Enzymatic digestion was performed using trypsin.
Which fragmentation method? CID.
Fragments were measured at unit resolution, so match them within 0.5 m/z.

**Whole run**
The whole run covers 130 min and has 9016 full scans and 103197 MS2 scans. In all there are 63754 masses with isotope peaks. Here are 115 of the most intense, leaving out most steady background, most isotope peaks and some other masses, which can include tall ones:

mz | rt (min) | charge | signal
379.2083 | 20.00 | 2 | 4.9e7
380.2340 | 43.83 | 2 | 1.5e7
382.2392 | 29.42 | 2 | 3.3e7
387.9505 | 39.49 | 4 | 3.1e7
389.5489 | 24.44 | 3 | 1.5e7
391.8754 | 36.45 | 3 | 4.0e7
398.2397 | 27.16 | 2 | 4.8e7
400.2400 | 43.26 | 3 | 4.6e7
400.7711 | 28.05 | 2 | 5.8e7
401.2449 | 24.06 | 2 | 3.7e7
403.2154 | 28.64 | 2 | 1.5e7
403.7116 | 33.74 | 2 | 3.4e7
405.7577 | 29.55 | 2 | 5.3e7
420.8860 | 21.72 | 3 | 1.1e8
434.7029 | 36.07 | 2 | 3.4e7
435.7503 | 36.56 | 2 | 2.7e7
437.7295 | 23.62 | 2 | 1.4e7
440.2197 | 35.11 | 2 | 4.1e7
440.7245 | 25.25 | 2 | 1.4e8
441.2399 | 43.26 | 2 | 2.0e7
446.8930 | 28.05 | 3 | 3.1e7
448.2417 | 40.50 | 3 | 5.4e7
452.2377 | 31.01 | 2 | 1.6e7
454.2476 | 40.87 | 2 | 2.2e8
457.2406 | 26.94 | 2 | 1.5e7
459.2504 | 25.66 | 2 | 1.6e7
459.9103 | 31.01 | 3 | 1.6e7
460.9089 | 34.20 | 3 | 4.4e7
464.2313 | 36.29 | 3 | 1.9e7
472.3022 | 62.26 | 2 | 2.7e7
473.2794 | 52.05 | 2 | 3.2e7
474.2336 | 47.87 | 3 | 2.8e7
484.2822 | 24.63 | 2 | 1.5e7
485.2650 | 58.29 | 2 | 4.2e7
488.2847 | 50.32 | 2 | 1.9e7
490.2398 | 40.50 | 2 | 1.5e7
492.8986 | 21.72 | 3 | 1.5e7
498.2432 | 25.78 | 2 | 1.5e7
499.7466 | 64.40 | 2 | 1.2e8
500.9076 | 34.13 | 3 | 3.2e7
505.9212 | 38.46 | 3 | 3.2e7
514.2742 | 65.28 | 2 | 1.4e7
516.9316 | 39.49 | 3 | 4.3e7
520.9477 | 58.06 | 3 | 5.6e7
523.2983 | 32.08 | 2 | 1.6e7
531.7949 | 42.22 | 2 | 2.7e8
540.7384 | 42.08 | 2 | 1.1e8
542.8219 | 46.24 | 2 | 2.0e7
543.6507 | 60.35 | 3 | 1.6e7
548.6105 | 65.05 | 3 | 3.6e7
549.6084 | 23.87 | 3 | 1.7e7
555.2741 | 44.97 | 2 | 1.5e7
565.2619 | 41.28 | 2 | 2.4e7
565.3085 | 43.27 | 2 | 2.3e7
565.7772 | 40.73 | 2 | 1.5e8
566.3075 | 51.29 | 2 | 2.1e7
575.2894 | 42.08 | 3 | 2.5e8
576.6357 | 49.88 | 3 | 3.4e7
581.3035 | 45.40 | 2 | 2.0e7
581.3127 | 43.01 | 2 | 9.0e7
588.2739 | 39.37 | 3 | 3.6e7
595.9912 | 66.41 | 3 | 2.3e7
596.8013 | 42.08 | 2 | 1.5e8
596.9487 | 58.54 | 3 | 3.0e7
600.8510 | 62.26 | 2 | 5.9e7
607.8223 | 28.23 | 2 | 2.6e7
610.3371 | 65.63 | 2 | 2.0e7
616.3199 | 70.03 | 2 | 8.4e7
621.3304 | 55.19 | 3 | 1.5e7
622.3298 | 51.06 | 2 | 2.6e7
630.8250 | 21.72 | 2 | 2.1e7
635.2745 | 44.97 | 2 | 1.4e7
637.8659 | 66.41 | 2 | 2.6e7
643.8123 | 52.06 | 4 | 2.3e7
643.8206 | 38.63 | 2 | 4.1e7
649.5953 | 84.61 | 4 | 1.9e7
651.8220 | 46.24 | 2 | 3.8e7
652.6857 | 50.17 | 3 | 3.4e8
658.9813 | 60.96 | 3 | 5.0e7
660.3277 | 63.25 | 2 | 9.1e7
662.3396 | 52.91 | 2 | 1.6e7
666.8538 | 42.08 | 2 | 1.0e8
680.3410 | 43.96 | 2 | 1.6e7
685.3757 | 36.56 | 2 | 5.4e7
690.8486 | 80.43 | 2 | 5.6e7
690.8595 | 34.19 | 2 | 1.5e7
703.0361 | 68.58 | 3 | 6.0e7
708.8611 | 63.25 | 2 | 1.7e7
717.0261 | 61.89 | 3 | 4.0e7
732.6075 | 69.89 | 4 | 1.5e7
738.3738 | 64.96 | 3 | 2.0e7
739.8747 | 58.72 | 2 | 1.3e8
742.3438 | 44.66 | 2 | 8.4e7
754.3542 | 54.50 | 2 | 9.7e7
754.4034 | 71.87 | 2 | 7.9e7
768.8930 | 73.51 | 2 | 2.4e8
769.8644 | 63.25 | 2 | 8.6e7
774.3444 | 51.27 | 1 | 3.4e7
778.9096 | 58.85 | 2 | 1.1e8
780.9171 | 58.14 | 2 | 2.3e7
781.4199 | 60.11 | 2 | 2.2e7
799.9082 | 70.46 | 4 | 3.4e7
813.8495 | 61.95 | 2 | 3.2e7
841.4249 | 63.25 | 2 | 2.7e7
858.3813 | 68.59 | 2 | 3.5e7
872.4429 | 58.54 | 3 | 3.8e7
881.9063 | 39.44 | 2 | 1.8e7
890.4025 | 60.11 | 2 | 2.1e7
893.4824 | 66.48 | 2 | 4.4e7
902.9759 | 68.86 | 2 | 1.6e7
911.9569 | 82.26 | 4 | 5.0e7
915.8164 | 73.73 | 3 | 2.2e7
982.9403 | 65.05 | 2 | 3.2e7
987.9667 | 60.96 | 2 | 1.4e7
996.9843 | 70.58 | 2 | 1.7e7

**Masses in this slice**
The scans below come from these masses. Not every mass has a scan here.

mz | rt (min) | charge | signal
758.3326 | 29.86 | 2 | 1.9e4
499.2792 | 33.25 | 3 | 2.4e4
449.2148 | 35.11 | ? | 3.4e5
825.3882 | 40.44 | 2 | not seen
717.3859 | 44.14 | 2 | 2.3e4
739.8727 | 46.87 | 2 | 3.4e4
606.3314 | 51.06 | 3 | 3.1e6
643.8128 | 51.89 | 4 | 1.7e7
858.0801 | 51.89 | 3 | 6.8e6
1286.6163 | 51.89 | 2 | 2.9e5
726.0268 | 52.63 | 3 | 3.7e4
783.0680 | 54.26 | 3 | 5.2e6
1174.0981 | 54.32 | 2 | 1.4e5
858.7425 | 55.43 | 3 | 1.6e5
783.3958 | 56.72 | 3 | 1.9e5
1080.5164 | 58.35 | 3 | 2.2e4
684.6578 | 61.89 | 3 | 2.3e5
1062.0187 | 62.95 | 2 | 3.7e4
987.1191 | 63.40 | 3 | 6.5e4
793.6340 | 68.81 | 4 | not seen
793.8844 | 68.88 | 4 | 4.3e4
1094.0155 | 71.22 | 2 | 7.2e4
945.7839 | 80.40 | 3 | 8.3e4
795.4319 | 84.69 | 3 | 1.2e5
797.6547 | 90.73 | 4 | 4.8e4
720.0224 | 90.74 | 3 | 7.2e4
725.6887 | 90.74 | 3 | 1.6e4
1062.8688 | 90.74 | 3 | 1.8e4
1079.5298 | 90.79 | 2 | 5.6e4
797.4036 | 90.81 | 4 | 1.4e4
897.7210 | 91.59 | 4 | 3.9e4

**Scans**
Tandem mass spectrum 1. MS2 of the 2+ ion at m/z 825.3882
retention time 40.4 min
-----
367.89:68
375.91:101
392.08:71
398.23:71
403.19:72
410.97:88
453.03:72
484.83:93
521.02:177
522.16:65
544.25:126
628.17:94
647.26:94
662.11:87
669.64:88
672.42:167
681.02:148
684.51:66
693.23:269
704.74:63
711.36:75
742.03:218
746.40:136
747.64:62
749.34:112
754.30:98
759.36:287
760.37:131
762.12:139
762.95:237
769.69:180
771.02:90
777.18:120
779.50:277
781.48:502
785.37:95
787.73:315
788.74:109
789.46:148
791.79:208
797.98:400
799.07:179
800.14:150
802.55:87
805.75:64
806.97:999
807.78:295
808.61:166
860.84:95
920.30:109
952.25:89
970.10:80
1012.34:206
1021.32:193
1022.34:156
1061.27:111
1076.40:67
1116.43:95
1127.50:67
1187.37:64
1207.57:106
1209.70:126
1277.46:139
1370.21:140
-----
Annotation: 746.40: y(6)-NH3, 1207.57: y(12), 628.17: b(7), 711.36: b(8)-H2O, 1076.40: y(10)-NH3
Plausible peptides:
1) LEEAGGATSAQIEMN[Deamidated]K (25%)
2) LEEAGGATSAQ[Deamidated]IEMNK (25%)
3) another sequence or form (50%)
Localization is not certain.

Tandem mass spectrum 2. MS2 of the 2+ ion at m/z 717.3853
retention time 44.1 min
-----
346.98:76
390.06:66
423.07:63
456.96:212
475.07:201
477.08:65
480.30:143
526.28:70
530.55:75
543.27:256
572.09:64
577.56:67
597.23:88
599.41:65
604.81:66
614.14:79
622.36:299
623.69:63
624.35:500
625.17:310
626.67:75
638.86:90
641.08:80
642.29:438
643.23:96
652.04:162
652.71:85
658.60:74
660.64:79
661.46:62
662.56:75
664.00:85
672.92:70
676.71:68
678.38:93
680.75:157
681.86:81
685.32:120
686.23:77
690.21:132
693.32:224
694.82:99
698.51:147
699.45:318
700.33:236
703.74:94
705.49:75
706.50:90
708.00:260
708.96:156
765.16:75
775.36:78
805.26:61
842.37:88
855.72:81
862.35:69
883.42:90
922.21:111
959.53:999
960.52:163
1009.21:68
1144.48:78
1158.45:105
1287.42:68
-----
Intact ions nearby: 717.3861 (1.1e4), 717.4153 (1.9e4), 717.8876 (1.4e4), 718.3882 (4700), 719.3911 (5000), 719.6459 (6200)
Annotation: 959.53: y(9), 456.96: b(5)-H2O, 475.07: b(5), 960.52: y(9) isotope, 652.04: y(6) or b(7)-NH3, 480.30: y(9)++, 922.21: b(10)-H2O, 883.42: b(9), 862.35: y(8), 1287.42: b(13), 477.08: y(4)-NH3, 572.09: b(6), 423.07: y(3)
Plausible peptides:
1) TASNTPPITGAIYK (99%)

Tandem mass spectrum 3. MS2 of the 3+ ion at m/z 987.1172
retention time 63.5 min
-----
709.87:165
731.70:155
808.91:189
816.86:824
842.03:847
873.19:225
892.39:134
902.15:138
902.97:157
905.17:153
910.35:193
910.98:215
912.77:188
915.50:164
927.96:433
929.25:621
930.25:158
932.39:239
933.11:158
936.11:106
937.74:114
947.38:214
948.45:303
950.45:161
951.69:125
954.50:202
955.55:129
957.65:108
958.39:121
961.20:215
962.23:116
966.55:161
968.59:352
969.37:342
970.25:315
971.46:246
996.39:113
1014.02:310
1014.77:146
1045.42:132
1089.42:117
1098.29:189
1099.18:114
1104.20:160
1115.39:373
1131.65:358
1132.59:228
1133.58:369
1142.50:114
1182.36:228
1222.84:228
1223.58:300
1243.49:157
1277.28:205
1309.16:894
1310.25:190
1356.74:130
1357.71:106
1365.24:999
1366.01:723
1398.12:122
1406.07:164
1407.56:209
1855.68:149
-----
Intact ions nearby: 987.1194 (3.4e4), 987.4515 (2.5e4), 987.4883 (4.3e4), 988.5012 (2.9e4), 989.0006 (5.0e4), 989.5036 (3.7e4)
Annotation: 1365.24: y(25)++, 927.96: y(16)++, 1014.02: y(18)++, 948.45: y(8), 932.39: b(9), 1222.84: y(22)++, 902.97: b(17)-H2O++, 1356.74: y(12), 1089.42: b(21)-H2O++, 1142.50: y(21)++, 1357.71: y(12) isotope
Plausible peptides:
1) TQLGDC[Carbamidomethyl]SGIGDPTHYGYSTGQPC[Carbamidomethyl]VFIK selected as M+1 (90%)

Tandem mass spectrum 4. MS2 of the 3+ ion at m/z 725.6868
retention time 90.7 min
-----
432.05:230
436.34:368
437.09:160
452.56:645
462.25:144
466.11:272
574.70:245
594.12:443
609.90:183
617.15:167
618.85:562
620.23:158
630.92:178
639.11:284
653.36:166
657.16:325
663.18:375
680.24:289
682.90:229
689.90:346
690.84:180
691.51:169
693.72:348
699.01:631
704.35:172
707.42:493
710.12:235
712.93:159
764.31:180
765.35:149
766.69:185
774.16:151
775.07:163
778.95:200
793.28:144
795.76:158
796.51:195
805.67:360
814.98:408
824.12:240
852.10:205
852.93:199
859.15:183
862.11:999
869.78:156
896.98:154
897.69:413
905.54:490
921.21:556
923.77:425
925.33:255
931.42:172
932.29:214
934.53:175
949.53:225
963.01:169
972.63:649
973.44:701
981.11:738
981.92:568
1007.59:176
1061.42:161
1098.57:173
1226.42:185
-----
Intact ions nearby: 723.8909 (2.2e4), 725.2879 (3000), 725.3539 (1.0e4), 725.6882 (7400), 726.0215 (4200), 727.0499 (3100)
Annotation: none
Plausible peptides: no reliable match

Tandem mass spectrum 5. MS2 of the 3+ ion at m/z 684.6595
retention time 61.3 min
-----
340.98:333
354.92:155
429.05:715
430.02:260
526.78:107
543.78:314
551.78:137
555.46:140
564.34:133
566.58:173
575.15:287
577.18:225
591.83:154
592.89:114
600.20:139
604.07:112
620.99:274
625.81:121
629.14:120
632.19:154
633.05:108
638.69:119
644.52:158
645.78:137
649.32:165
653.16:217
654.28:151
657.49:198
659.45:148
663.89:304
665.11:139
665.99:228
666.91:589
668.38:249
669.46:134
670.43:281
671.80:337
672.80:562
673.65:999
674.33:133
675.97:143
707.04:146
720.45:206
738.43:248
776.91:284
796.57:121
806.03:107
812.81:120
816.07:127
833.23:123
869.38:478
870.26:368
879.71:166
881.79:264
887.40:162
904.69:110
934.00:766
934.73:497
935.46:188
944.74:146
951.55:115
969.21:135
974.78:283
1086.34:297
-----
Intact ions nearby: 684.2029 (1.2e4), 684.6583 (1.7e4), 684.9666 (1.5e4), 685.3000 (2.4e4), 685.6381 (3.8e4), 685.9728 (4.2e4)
Annotation: none
Plausible peptides: no reliable match

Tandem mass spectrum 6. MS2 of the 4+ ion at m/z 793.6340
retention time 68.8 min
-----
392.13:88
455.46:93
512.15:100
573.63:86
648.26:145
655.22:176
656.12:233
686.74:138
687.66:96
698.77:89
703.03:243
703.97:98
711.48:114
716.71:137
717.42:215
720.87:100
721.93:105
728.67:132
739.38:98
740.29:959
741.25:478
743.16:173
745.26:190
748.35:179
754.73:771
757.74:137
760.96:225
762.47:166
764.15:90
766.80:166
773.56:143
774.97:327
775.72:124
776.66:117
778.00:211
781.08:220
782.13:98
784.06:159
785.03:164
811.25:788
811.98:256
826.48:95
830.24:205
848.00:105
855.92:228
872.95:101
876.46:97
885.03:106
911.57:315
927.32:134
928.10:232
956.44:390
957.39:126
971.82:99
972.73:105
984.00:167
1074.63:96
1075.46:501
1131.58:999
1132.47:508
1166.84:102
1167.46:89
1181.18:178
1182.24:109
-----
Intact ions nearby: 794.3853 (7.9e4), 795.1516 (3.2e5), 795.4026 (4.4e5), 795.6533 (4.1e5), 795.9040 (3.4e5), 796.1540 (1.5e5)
Annotation: 1131.58: b(21)++, 740.29: y(7), 811.25: y(8), 754.73: b(21)+++, 1075.46: b(20)++, 741.25: y(7) isotope, 911.57: b(17)++, 1181.18: b(22)++, 392.13: y(4)
Plausible peptides:
1) FGSFHSPALEDADFDGKPMVLVAGQYSTGK (90%)

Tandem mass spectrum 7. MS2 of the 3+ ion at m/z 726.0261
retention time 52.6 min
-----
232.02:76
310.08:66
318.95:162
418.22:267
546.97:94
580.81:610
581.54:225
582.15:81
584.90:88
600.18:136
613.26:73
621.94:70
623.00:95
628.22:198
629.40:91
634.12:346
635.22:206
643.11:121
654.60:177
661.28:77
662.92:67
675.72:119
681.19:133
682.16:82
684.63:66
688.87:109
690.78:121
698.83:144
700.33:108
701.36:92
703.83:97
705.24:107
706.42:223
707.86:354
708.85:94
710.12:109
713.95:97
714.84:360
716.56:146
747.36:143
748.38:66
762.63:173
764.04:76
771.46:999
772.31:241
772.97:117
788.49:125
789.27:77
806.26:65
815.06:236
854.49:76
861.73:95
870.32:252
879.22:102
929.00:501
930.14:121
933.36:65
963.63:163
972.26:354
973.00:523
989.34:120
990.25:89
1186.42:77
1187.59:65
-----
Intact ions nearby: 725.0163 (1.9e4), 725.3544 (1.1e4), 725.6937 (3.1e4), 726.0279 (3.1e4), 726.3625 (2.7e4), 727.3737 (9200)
Annotation: 771.46: b(17)++, 929.00: b(20)++, 714.84: b(16)++, 972.26: b(21)++, 634.12: y(6), 418.22: y(4), 870.32: b(19)-H2O++, 815.06: b(18)++ or b(9), 318.95: y(3), 747.36: y(7), 600.18: b(7), 681.19: y(14)++, 788.49: y(16)++, 989.34: y(10), 879.22: b(19)++ or y(18)-H2O++, 546.97: y(5), 990.25: y(10) isotope, 584.90: b(13)-H2O++, 582.15: b(7)-H2O, 1186.42: b(13), 232.02: y(2), 613.26: b(14)-H2O++, 748.38: y(7) isotope, 1187.59: b(13) isotope
Plausible peptides:
1) AGLGTAESQNSGLGGQLSEVSGR selected as M+1 (90%)

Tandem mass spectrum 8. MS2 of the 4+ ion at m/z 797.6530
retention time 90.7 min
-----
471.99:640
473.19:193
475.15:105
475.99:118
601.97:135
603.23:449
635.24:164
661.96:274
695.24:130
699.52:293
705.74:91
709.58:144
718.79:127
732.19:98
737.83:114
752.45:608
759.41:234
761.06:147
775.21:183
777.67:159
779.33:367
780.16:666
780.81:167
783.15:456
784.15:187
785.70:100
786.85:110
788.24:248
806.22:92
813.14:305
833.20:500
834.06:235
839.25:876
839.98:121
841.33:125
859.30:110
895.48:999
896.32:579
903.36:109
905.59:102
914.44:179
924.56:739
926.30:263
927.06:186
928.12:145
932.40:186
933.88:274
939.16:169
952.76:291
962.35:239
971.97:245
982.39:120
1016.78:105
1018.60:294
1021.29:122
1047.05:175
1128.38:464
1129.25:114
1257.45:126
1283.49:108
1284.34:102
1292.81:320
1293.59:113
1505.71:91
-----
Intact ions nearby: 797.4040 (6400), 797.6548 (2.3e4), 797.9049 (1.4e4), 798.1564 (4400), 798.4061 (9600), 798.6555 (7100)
Annotation: 839.25: b(17)++, 924.56: b(19)++, 471.99: y(4) or b(5), 833.20: y(7), 1128.38: b(23)++, 783.15: b(16)++, 603.23: y(5), 1292.81: b(26)++, 1018.60: b(21)++, 952.76: b(20)++, 834.06: y(7) isotope, 932.40: y(8), 1047.05: b(22)++, 718.79: b(15)++, 1283.49: y(11), 1284.34: y(11) isotope, 732.19: y(6)
Plausible peptides:
1) LAASEAATAISHQ[Deamidated]AIQILGGMGYVTEMPAER (35%)
2) LAASEAATAISHQAIQ[Deamidated]ILGGMGYVTEMPAER (30%)
3) LAASEAATAISHQAIQILGGMGYVTEMPAER selected as M+1 (10%)
4) another sequence or form (25%)

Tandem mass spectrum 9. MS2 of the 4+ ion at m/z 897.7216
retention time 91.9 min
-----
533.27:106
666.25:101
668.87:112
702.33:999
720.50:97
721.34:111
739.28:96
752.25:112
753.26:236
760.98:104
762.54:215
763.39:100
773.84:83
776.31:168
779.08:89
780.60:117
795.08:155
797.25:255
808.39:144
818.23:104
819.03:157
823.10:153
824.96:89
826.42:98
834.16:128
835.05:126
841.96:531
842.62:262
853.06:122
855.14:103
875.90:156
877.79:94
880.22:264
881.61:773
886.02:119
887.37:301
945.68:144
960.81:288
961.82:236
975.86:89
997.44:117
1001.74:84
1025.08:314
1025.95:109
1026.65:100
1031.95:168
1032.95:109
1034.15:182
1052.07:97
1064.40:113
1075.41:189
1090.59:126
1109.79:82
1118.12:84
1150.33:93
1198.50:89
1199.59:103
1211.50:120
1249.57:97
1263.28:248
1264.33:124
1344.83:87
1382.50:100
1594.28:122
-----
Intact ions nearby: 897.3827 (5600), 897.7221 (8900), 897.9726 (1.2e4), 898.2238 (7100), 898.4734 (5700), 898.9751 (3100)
Annotation: 1025.08: y(18)++, 753.26: y(7), 1031.95: b(20)++, 875.90: y(24)+++ or y(15)++, 834.16: b(16)++, 1211.50: y(22)++, 720.50: b(14)++, 779.08: y(21)+++, 975.86: b(19)++, 1118.12: y(20)++
Plausible peptides:
1) SDGLKGLYQGFSVSVQGIIIYRAAYFGVYDTAK selected as M+1 (85%)
2) another sequence or form (15%)

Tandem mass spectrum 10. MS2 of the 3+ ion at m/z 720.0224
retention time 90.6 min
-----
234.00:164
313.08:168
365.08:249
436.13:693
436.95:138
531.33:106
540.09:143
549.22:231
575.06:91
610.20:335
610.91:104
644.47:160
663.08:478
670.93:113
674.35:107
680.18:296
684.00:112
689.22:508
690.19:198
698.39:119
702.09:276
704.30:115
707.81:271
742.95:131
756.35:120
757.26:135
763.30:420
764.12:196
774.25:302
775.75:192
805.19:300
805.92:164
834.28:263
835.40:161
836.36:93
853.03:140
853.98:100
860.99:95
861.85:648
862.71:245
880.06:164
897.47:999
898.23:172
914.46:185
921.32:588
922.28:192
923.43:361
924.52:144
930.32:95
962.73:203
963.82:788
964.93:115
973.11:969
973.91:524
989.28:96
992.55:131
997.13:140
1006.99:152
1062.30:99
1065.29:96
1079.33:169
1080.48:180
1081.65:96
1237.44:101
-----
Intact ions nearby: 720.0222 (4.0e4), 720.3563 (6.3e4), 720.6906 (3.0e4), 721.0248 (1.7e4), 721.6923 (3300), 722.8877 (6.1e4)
Annotation: 897.47: b(18)++, 973.11: y(19)++, 436.13: y(4), 861.85: b(17)++, 921.32: y(9), 689.22: b(14)-H2O++, 663.08: b(13)++, 763.30: y(7), 923.43: y(18)++, 610.20: b(12)-H2O++, 774.25: b(7), 805.19: b(16)++, 834.28: y(8), 365.08: y(3), 549.22: y(5), 764.12: y(7) isotope, 922.28: y(9) isotope, 914.46: y(18)-H2O++, 1079.33: b(10) or y(11), 313.08: b(3), 234.00: y(2), 880.06: y(17)++, 835.40: y(8) isotope, 540.09: y(11)++ or b(10)++, 853.03: b(17)-H2O++, 436.95: y(4) isotope, 757.26: b(7)-NH3, 992.55: y(10), 698.39: b(14)++, 1237.44: b(12)
Plausible peptides:
1) NVVSQFVSSMSASADVLAMSK (99%)

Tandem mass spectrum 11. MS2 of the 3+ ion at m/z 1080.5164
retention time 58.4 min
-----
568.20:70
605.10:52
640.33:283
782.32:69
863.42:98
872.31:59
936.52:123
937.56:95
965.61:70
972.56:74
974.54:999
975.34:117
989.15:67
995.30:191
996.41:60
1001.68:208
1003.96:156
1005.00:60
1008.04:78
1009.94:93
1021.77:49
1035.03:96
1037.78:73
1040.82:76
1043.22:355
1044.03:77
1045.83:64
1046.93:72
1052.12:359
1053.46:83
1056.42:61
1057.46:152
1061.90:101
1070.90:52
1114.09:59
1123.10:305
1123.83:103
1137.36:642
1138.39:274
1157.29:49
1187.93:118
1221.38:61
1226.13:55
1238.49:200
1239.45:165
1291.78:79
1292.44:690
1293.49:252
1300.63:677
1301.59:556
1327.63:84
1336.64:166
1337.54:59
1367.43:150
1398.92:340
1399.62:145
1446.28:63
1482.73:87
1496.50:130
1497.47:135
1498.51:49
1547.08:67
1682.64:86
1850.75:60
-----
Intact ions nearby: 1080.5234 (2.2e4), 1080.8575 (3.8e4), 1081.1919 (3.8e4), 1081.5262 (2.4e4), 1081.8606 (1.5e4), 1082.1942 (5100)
Annotation: 974.54: y(17)++, 1292.44: b(12), 1300.63: y(23)++, 1137.36: y(9), 1052.12: b(20)++, 1398.92: y(25)++, 1123.10: y(20)++, 640.33: b(6), 1138.39: y(9) isotope, 1293.49: b(12) isotope, 1001.68: b(19)++, 1238.49: y(10), 995.30: b(9), 1336.64: b(25)++, 1239.45: y(10) isotope, 1367.43: y(11), 1497.47: y(12) isotope, 1496.50: y(12), 1187.93: y(21)++, 863.42: b(17)-H2O++, 1009.94: y(18)++, 1482.73: b(27)++ or y(27)-H2O++, 1682.64: y(14), 1327.63: b(25)-H2O++, 568.20: y(4), 782.32: y(6), 996.41: b(9) isotope, 1850.75: y(16), 872.31: b(17)++
Plausible peptides:
1) KESVPVPEEPEAPPASVEETPEETIYEEK (99%)

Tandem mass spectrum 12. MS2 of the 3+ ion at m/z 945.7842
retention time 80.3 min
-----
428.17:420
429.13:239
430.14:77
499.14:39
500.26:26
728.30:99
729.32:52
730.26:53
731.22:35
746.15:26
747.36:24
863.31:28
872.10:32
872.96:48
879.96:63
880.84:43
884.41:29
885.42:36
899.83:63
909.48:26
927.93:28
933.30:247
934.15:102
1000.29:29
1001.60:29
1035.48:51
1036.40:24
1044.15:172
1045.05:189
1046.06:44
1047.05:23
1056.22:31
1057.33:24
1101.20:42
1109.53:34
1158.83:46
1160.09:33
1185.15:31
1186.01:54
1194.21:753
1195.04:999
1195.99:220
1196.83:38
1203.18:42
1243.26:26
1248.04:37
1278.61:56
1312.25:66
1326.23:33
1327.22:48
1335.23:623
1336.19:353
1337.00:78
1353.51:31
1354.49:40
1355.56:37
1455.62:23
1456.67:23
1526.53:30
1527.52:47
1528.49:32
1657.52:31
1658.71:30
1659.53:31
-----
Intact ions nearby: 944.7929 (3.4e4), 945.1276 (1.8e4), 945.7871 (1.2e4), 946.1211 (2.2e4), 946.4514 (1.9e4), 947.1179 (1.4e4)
Annotation: 428.17: y(4), 1045.05: y(20)++ or b(19)-H2O++, 728.30: y(7), 1312.25: y(24)++, 1109.53: y(21)++, 884.41: y(9)
Plausible peptides:
1) IVEYLQSYDEITAMTGDGVNDAPALK plus a sodium ion in place of a proton (+21.982 Da), site not determined (40%)
2) another sequence or form (60%)

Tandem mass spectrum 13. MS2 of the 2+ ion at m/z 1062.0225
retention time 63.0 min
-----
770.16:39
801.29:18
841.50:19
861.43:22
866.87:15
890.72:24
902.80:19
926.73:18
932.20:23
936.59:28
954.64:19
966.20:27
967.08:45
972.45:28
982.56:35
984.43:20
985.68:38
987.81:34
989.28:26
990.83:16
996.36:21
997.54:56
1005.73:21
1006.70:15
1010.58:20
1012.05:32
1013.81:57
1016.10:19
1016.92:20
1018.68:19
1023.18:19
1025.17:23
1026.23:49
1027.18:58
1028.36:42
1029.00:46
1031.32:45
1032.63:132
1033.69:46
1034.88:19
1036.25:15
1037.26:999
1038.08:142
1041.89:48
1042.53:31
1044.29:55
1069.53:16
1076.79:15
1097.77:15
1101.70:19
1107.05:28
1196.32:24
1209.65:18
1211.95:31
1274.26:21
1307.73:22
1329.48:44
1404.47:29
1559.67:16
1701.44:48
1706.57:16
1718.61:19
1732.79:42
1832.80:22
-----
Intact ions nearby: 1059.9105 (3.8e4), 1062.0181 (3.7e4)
Annotation: 1732.79: y(16), 1042.53: y(9)-NH3
Plausible peptides:
1) YQVITNGGQCEAELIVEEK (30%)
2) another sequence or form (70%)

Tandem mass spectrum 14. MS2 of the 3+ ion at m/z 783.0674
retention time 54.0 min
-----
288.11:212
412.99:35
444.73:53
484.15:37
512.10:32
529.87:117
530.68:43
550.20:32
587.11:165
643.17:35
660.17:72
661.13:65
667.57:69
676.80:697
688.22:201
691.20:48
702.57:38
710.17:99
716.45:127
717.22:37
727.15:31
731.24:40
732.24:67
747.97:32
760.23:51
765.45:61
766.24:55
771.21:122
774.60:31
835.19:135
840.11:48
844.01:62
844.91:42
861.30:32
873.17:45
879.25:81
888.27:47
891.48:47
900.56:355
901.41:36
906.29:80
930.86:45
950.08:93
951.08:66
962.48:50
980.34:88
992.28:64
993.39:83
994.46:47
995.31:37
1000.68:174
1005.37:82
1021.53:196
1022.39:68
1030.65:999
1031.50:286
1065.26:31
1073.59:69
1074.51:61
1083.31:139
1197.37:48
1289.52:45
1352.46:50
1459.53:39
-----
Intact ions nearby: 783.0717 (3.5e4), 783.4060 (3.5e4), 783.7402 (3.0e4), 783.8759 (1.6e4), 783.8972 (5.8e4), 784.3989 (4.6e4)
Annotation: 1030.65: b(18)++, 900.56: y(15)++, 288.11: y(2), 1021.53: b(18)-H2O++, 1000.68: y(17)++, 587.11: y(10)++, 835.19: y(14)-H2O++ or b(15)-H2O++, 716.45: y(18)+++, 529.87: y(9)++, 950.08: y(16)++, 844.01: y(14)++, 444.73: y(7)++, 1289.52: b(11), 1459.53: b(13)
Plausible peptides:
1) EAFTVIDQNRDGIIDKEDLR (99%)

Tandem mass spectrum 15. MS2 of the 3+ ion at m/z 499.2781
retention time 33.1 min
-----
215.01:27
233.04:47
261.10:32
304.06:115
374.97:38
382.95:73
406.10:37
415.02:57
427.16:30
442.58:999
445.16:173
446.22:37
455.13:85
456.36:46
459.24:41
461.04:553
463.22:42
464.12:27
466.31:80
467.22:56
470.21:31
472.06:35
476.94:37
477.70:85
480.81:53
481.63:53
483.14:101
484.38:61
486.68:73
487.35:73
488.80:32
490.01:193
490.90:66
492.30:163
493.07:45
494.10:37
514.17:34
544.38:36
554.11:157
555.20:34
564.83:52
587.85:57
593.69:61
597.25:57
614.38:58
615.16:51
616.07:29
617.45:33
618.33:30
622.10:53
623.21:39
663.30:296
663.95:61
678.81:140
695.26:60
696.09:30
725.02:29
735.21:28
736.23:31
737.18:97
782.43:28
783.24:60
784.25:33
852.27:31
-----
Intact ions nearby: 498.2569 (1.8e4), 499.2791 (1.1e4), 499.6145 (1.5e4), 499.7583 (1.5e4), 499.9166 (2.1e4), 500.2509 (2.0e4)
Annotation: none
Plausible peptides: not identified

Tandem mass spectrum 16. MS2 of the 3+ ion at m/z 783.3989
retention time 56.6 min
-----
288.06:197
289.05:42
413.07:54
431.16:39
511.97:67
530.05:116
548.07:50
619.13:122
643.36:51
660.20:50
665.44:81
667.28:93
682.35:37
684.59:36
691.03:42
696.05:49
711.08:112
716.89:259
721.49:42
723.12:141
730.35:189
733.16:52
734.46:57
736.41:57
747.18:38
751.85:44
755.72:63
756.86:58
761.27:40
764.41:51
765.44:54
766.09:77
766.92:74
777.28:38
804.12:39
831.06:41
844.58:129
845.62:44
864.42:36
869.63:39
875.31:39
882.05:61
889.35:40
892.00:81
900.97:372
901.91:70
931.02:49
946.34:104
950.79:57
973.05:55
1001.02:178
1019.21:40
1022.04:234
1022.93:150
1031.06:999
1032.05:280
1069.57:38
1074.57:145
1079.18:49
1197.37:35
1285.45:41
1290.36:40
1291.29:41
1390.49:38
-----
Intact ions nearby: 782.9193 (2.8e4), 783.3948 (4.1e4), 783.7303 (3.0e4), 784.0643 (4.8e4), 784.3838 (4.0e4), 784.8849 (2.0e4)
Against scan 14, the neutral mass is about 0.99 Da heavier. Recurring here: that scan's b(18)++, y(2), y(9)++, y(15)++, y(17)++ and y(18)+++.
Annotation: 1031.06: b(18)++, 900.97: y(15)++, 716.89: y(18)+++, 1022.04: b(18)-H2O++, 288.06: y(2), 1001.02: y(17)++, 1074.57: y(18)++, 723.12: y(12)++, 844.58: y(14)++, 530.05: y(9)++, 711.08: y(18)-H2O+++ or y(18)-NH3+++, 892.00: y(15)-H2O++, 665.44: y(11)++ or b(12)-H2O++, 431.16: b(4)-H2O
Plausible peptides:
1) EAFTVIDQN[Deamidated]RDGIIDKEDLR (70%)
2) EAFTVIDQ[Deamidated]NRDGIIDKEDLR (10%)
3) another sequence or form (20%)
Localization is not certain.

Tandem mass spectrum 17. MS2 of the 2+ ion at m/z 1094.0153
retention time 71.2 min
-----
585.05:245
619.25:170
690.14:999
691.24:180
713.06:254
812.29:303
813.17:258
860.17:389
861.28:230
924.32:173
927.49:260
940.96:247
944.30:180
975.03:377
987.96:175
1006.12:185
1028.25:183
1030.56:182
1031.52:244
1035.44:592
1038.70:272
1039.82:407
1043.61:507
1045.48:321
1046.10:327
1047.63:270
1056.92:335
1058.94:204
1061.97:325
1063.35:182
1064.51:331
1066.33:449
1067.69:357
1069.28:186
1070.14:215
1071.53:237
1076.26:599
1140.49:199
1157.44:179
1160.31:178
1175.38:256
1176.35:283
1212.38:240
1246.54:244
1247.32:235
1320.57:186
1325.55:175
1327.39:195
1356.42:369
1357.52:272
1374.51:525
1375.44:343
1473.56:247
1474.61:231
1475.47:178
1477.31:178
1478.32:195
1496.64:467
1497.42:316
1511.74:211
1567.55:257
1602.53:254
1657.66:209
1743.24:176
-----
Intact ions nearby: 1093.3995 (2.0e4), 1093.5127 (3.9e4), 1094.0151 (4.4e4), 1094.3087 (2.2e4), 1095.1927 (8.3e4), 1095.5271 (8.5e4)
Annotation: 690.14: y(6), 1374.51: y(13), 1496.64: b(14), 860.17: y(8), 975.03: y(9), 1375.44: y(13) isotope, 1046.10: y(10), 812.29: b(7), 1567.55: b(15), 1175.38: y(11), 713.06: b(6), 1473.56: y(14), 585.05: b(5), 1246.54: y(12), 1474.61: y(14) isotope, 861.28: y(8) isotope, 1140.49: b(10), 1028.25: y(10)-H2O, 691.24: y(6) isotope, 1157.44: y(11)-H2O, 619.25: y(5)
Plausible peptides:
1) NDLQ[Deamidated]LQVQAEADGLADAEER selected as M+1 (90%)

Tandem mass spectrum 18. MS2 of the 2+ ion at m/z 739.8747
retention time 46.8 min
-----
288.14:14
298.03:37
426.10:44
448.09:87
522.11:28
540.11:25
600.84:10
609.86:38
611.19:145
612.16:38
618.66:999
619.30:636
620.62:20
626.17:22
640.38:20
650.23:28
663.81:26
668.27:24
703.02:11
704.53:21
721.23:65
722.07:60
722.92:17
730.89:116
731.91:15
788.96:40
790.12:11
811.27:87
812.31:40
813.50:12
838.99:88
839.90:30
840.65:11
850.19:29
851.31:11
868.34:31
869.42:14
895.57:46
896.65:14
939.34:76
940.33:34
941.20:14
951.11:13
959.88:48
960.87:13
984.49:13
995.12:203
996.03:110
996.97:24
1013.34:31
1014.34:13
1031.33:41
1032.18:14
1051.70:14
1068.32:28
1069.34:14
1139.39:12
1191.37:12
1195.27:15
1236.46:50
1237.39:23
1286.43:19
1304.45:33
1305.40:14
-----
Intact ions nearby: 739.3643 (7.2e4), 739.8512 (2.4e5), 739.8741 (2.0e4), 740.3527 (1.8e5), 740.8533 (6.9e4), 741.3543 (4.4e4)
Annotation: 618.66: y(10)++, 611.19: y(4), 730.89: precursor-H2O++, 811.27: y(6), 448.09: y(3), 721.23: b(7)-H2O, 1236.46: y(10), 1031.33: b(9), 812.31: y(6) isotope, 612.16: y(4) isotope, 1304.45: b(11), 868.34: b(8), 1013.34: b(9)-H2O, 1068.32: y(8), 522.11: b(5)-NH3, 650.23: b(6)-H2O, 668.27: b(6), 1237.39: y(10) isotope, 1305.40: b(11) isotope, 288.14: y(2), 1069.34: y(8) isotope, 869.42: b(8) isotope, 1032.18: b(9) isotope, 1191.37: b(10)
Plausible peptides:
1) ELPAKQ[Deamidated]AEYC[Carbamidomethyl]IR (60%)
2) another sequence or form (40%)

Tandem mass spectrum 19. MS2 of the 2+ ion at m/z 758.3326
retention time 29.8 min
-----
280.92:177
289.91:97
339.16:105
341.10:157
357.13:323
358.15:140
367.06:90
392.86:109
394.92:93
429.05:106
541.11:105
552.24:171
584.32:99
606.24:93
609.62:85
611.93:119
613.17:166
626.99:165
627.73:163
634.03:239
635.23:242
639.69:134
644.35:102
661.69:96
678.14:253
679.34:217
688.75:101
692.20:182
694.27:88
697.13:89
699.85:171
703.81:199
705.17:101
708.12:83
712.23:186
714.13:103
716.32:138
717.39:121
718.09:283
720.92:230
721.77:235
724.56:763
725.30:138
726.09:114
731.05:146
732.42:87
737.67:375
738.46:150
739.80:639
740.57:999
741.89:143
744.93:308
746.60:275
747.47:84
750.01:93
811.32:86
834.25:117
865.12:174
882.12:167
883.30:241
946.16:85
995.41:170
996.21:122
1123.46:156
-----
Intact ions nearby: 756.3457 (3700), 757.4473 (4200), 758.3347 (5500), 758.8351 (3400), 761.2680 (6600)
Annotation: 634.03: b(5), 552.24: y(4), 995.41: y(8), 882.12: y(7), 627.73: y(10)++, 1123.46: y(9), 392.86: b(3), 606.24: a(5), 946.16: b(8)-H2O
Plausible peptides:
1) NM[Oxidation]MQIQSDNQYK (60%)
2) NMM[Oxidation]QIQSDNQYK (30%)
Localization is not certain.

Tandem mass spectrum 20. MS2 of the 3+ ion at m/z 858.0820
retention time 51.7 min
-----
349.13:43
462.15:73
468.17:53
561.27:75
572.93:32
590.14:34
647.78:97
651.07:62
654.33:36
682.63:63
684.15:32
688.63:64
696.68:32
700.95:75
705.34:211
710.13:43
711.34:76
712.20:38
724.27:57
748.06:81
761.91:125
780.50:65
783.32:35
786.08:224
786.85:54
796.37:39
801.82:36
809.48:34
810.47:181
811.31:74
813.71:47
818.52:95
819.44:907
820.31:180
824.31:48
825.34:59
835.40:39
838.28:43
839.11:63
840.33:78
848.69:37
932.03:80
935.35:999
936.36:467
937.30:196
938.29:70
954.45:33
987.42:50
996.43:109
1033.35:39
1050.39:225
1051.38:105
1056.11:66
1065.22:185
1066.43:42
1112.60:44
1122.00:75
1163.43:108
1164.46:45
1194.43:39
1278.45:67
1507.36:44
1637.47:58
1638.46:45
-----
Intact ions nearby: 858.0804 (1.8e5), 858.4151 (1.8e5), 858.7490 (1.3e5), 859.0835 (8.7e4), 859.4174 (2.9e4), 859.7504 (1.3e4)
Annotation: 935.35: y(8), 819.44: b(15)++, 936.36: y(8) isotope, 1050.39: y(9), 786.08: y(21)+++, 705.34: b(13)++, 1065.22: y(19)++, 810.47: b(15)-H2O++, 761.91: b(14)++, 996.43: y(18)++, 1163.43: y(10), 1051.38: y(9) isotope, 647.78: b(12)++, 818.52: y(15)++, 932.03: y(17)++, 561.27: y(5), 1122.00: y(20)++, 462.15: y(4), 1278.45: y(11), 1637.47: b(15), 724.27: y(6), 468.17: y(8)++, 987.42: y(18)-H2O++, 824.31: b(7), 1638.46: b(15) isotope, 1164.46: y(10) isotope, 1112.60: b(20)++, 838.28: y(7), 349.13: y(3), 710.13: b(6), 1033.35: y(9)-NH3, 590.14: b(11)++
Plausible peptides:
1) TDLNHENLKGGDDLDPNYVLSSR (99%)

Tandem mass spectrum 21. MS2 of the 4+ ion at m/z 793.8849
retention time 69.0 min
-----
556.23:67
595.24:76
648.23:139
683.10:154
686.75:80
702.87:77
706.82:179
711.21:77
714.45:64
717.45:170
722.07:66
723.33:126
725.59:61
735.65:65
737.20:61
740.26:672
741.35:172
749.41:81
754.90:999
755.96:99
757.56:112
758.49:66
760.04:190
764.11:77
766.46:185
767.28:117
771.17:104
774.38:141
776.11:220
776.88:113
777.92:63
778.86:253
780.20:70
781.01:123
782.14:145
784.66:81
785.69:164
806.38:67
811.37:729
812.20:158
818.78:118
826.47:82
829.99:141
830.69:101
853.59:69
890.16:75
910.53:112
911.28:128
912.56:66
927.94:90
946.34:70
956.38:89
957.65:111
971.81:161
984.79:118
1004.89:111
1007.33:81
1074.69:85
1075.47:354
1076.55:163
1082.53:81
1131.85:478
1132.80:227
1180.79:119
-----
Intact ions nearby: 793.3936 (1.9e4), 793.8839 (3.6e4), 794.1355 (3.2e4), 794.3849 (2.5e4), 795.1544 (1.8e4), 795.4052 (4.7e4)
Annotation: 754.90: b(21)+++, 811.37: y(8), 740.26: y(7), 1131.85: b(21)++, 1075.47: b(20)++, 741.35: y(7) isotope, 812.20: y(8) isotope, 683.10: y(6), 911.28: b(17)++, 818.78: b(15)++
Plausible peptides:
1) FGSFHSPALEDADFDGKPMVLVAGQYSTGK selected as M+1 (90%)

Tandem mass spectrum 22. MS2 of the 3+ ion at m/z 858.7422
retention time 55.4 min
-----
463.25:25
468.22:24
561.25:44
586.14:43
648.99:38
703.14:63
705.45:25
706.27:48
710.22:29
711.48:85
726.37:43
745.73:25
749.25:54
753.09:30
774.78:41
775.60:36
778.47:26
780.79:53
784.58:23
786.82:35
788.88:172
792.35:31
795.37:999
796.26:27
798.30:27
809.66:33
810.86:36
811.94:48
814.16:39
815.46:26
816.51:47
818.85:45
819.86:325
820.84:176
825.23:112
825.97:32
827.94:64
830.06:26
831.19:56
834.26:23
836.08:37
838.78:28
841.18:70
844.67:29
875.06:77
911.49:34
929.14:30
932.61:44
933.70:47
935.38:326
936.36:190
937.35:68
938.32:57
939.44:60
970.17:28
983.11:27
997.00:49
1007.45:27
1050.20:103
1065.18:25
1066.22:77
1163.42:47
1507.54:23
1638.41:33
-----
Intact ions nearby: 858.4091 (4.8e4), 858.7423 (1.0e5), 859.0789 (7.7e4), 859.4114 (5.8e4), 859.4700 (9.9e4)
Annotation: 935.38: y(8), 936.36: y(8) isotope, 825.23: y(22)+++, 1050.20: y(9) or b(9)-NH3, 711.48: b(6), 875.06: y(16)++, 939.44: b(8), 997.00: y(18)++, 561.25: y(5), 932.61: y(17)++, 648.99: b(12)++, 1007.45: b(18)++
Plausible peptides:
1) TDLN[Deamidated]HEN[Deamidated]LKGGDDLDPNYVLSSR (45%)
2) TDLN[Deamidated]HENLKGGDDLDPNYVLSSR selected as M+1 (40%)
3) another sequence or form (15%)

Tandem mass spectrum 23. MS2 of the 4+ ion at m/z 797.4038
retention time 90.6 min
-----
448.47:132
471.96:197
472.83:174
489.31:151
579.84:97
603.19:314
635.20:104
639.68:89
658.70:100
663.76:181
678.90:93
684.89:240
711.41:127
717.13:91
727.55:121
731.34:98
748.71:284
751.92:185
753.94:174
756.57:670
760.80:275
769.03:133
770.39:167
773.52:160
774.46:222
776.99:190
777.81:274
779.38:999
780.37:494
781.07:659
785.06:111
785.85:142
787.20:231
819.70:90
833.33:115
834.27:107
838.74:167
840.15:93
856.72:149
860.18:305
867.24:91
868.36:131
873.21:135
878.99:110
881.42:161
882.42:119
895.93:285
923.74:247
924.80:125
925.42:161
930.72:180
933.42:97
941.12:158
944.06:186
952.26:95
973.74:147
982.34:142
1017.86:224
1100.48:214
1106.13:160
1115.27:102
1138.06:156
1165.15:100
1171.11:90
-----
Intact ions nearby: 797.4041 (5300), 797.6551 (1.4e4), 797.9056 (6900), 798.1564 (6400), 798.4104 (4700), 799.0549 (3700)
Annotation: 603.19: y(5), 923.74: b(19)++ or y(17)-H2O++, 1017.86: b(21)++, 471.96: y(4) or b(5), 838.74: b(17)++, 833.33: y(7), 952.26: b(20)++
Plausible peptides:
1) LAASEAATAISHQAIQILGGMGYVTEMPAER (90%)

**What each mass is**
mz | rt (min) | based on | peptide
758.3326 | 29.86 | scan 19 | NM[Oxidation]MQIQSDNQYK (site uncertain)
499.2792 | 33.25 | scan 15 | unassigned
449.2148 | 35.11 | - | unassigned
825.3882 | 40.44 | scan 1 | LEEAGGATSAQIEMN[Deamidated]K (only a guess)
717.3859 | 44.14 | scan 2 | TASNTPPITGAIYK
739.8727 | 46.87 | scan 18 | ELPAKQ[Deamidated]AEYC[Carbamidomethyl]IR (uncertain)
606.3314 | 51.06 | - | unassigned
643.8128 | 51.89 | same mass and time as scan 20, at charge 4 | TDLNHENLKGGDDLDPNYVLSSR
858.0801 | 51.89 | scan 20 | TDLNHENLKGGDDLDPNYVLSSR
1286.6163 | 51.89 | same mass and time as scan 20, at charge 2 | TDLNHENLKGGDDLDPNYVLSSR
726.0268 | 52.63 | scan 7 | AGLGTAESQNSGLGGQLSEVSGR selected as M+1
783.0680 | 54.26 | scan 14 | EAFTVIDQNRDGIIDKEDLR
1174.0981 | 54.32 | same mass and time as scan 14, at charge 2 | EAFTVIDQNRDGIIDKEDLR
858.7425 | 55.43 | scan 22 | TDLN[Deamidated]HEN[Deamidated]LKGGDDLDPNYVLSSR (modification uncertain)
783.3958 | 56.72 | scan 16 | EAFTVIDQN[Deamidated]RDGIIDKEDLR (uncertain)
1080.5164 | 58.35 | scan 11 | KESVPVPEEPEAPPASVEETPEETIYEEK
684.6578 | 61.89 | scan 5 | unassigned
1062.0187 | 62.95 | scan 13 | YQVITNGGQCEAELIVEEK (only a guess)
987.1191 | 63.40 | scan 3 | TQLGDC[Carbamidomethyl]SGIGDPTHYGYSTGQPC[Carbamidomethyl]VFIK selected as M+1
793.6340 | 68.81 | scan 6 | FGSFHSPALEDADFDGKPMVLVAGQYSTGK
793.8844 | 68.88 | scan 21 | FGSFHSPALEDADFDGKPMVLVAGQYSTGK selected as M+1
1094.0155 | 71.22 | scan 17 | NDLQ[Deamidated]LQVQAEADGLADAEER selected as M+1
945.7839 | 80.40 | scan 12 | IVEYLQSYDEITAMTGDGVNDAPALK with a sodium ion in place of a proton (+21.982 Da) (unlocalised) (only a guess)
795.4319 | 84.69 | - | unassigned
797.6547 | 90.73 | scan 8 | LAASEAATAISHQ[Deamidated]AIQILGGMGYVTEMPAER (only a guess)
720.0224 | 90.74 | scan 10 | NVVSQFVSSMSASADVLAMSK
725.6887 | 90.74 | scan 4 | unassigned
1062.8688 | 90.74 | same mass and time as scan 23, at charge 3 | LAASEAATAISHQAIQILGGMGYVTEMPAER
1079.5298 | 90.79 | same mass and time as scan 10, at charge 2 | NVVSQFVSSMSASADVLAMSK
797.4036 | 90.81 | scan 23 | LAASEAATAISHQAIQILGGMGYVTEMPAER
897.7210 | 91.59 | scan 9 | SDGLKGLYQGFSVSVQGIIIYRAAYFGVYDTAK selected as M+1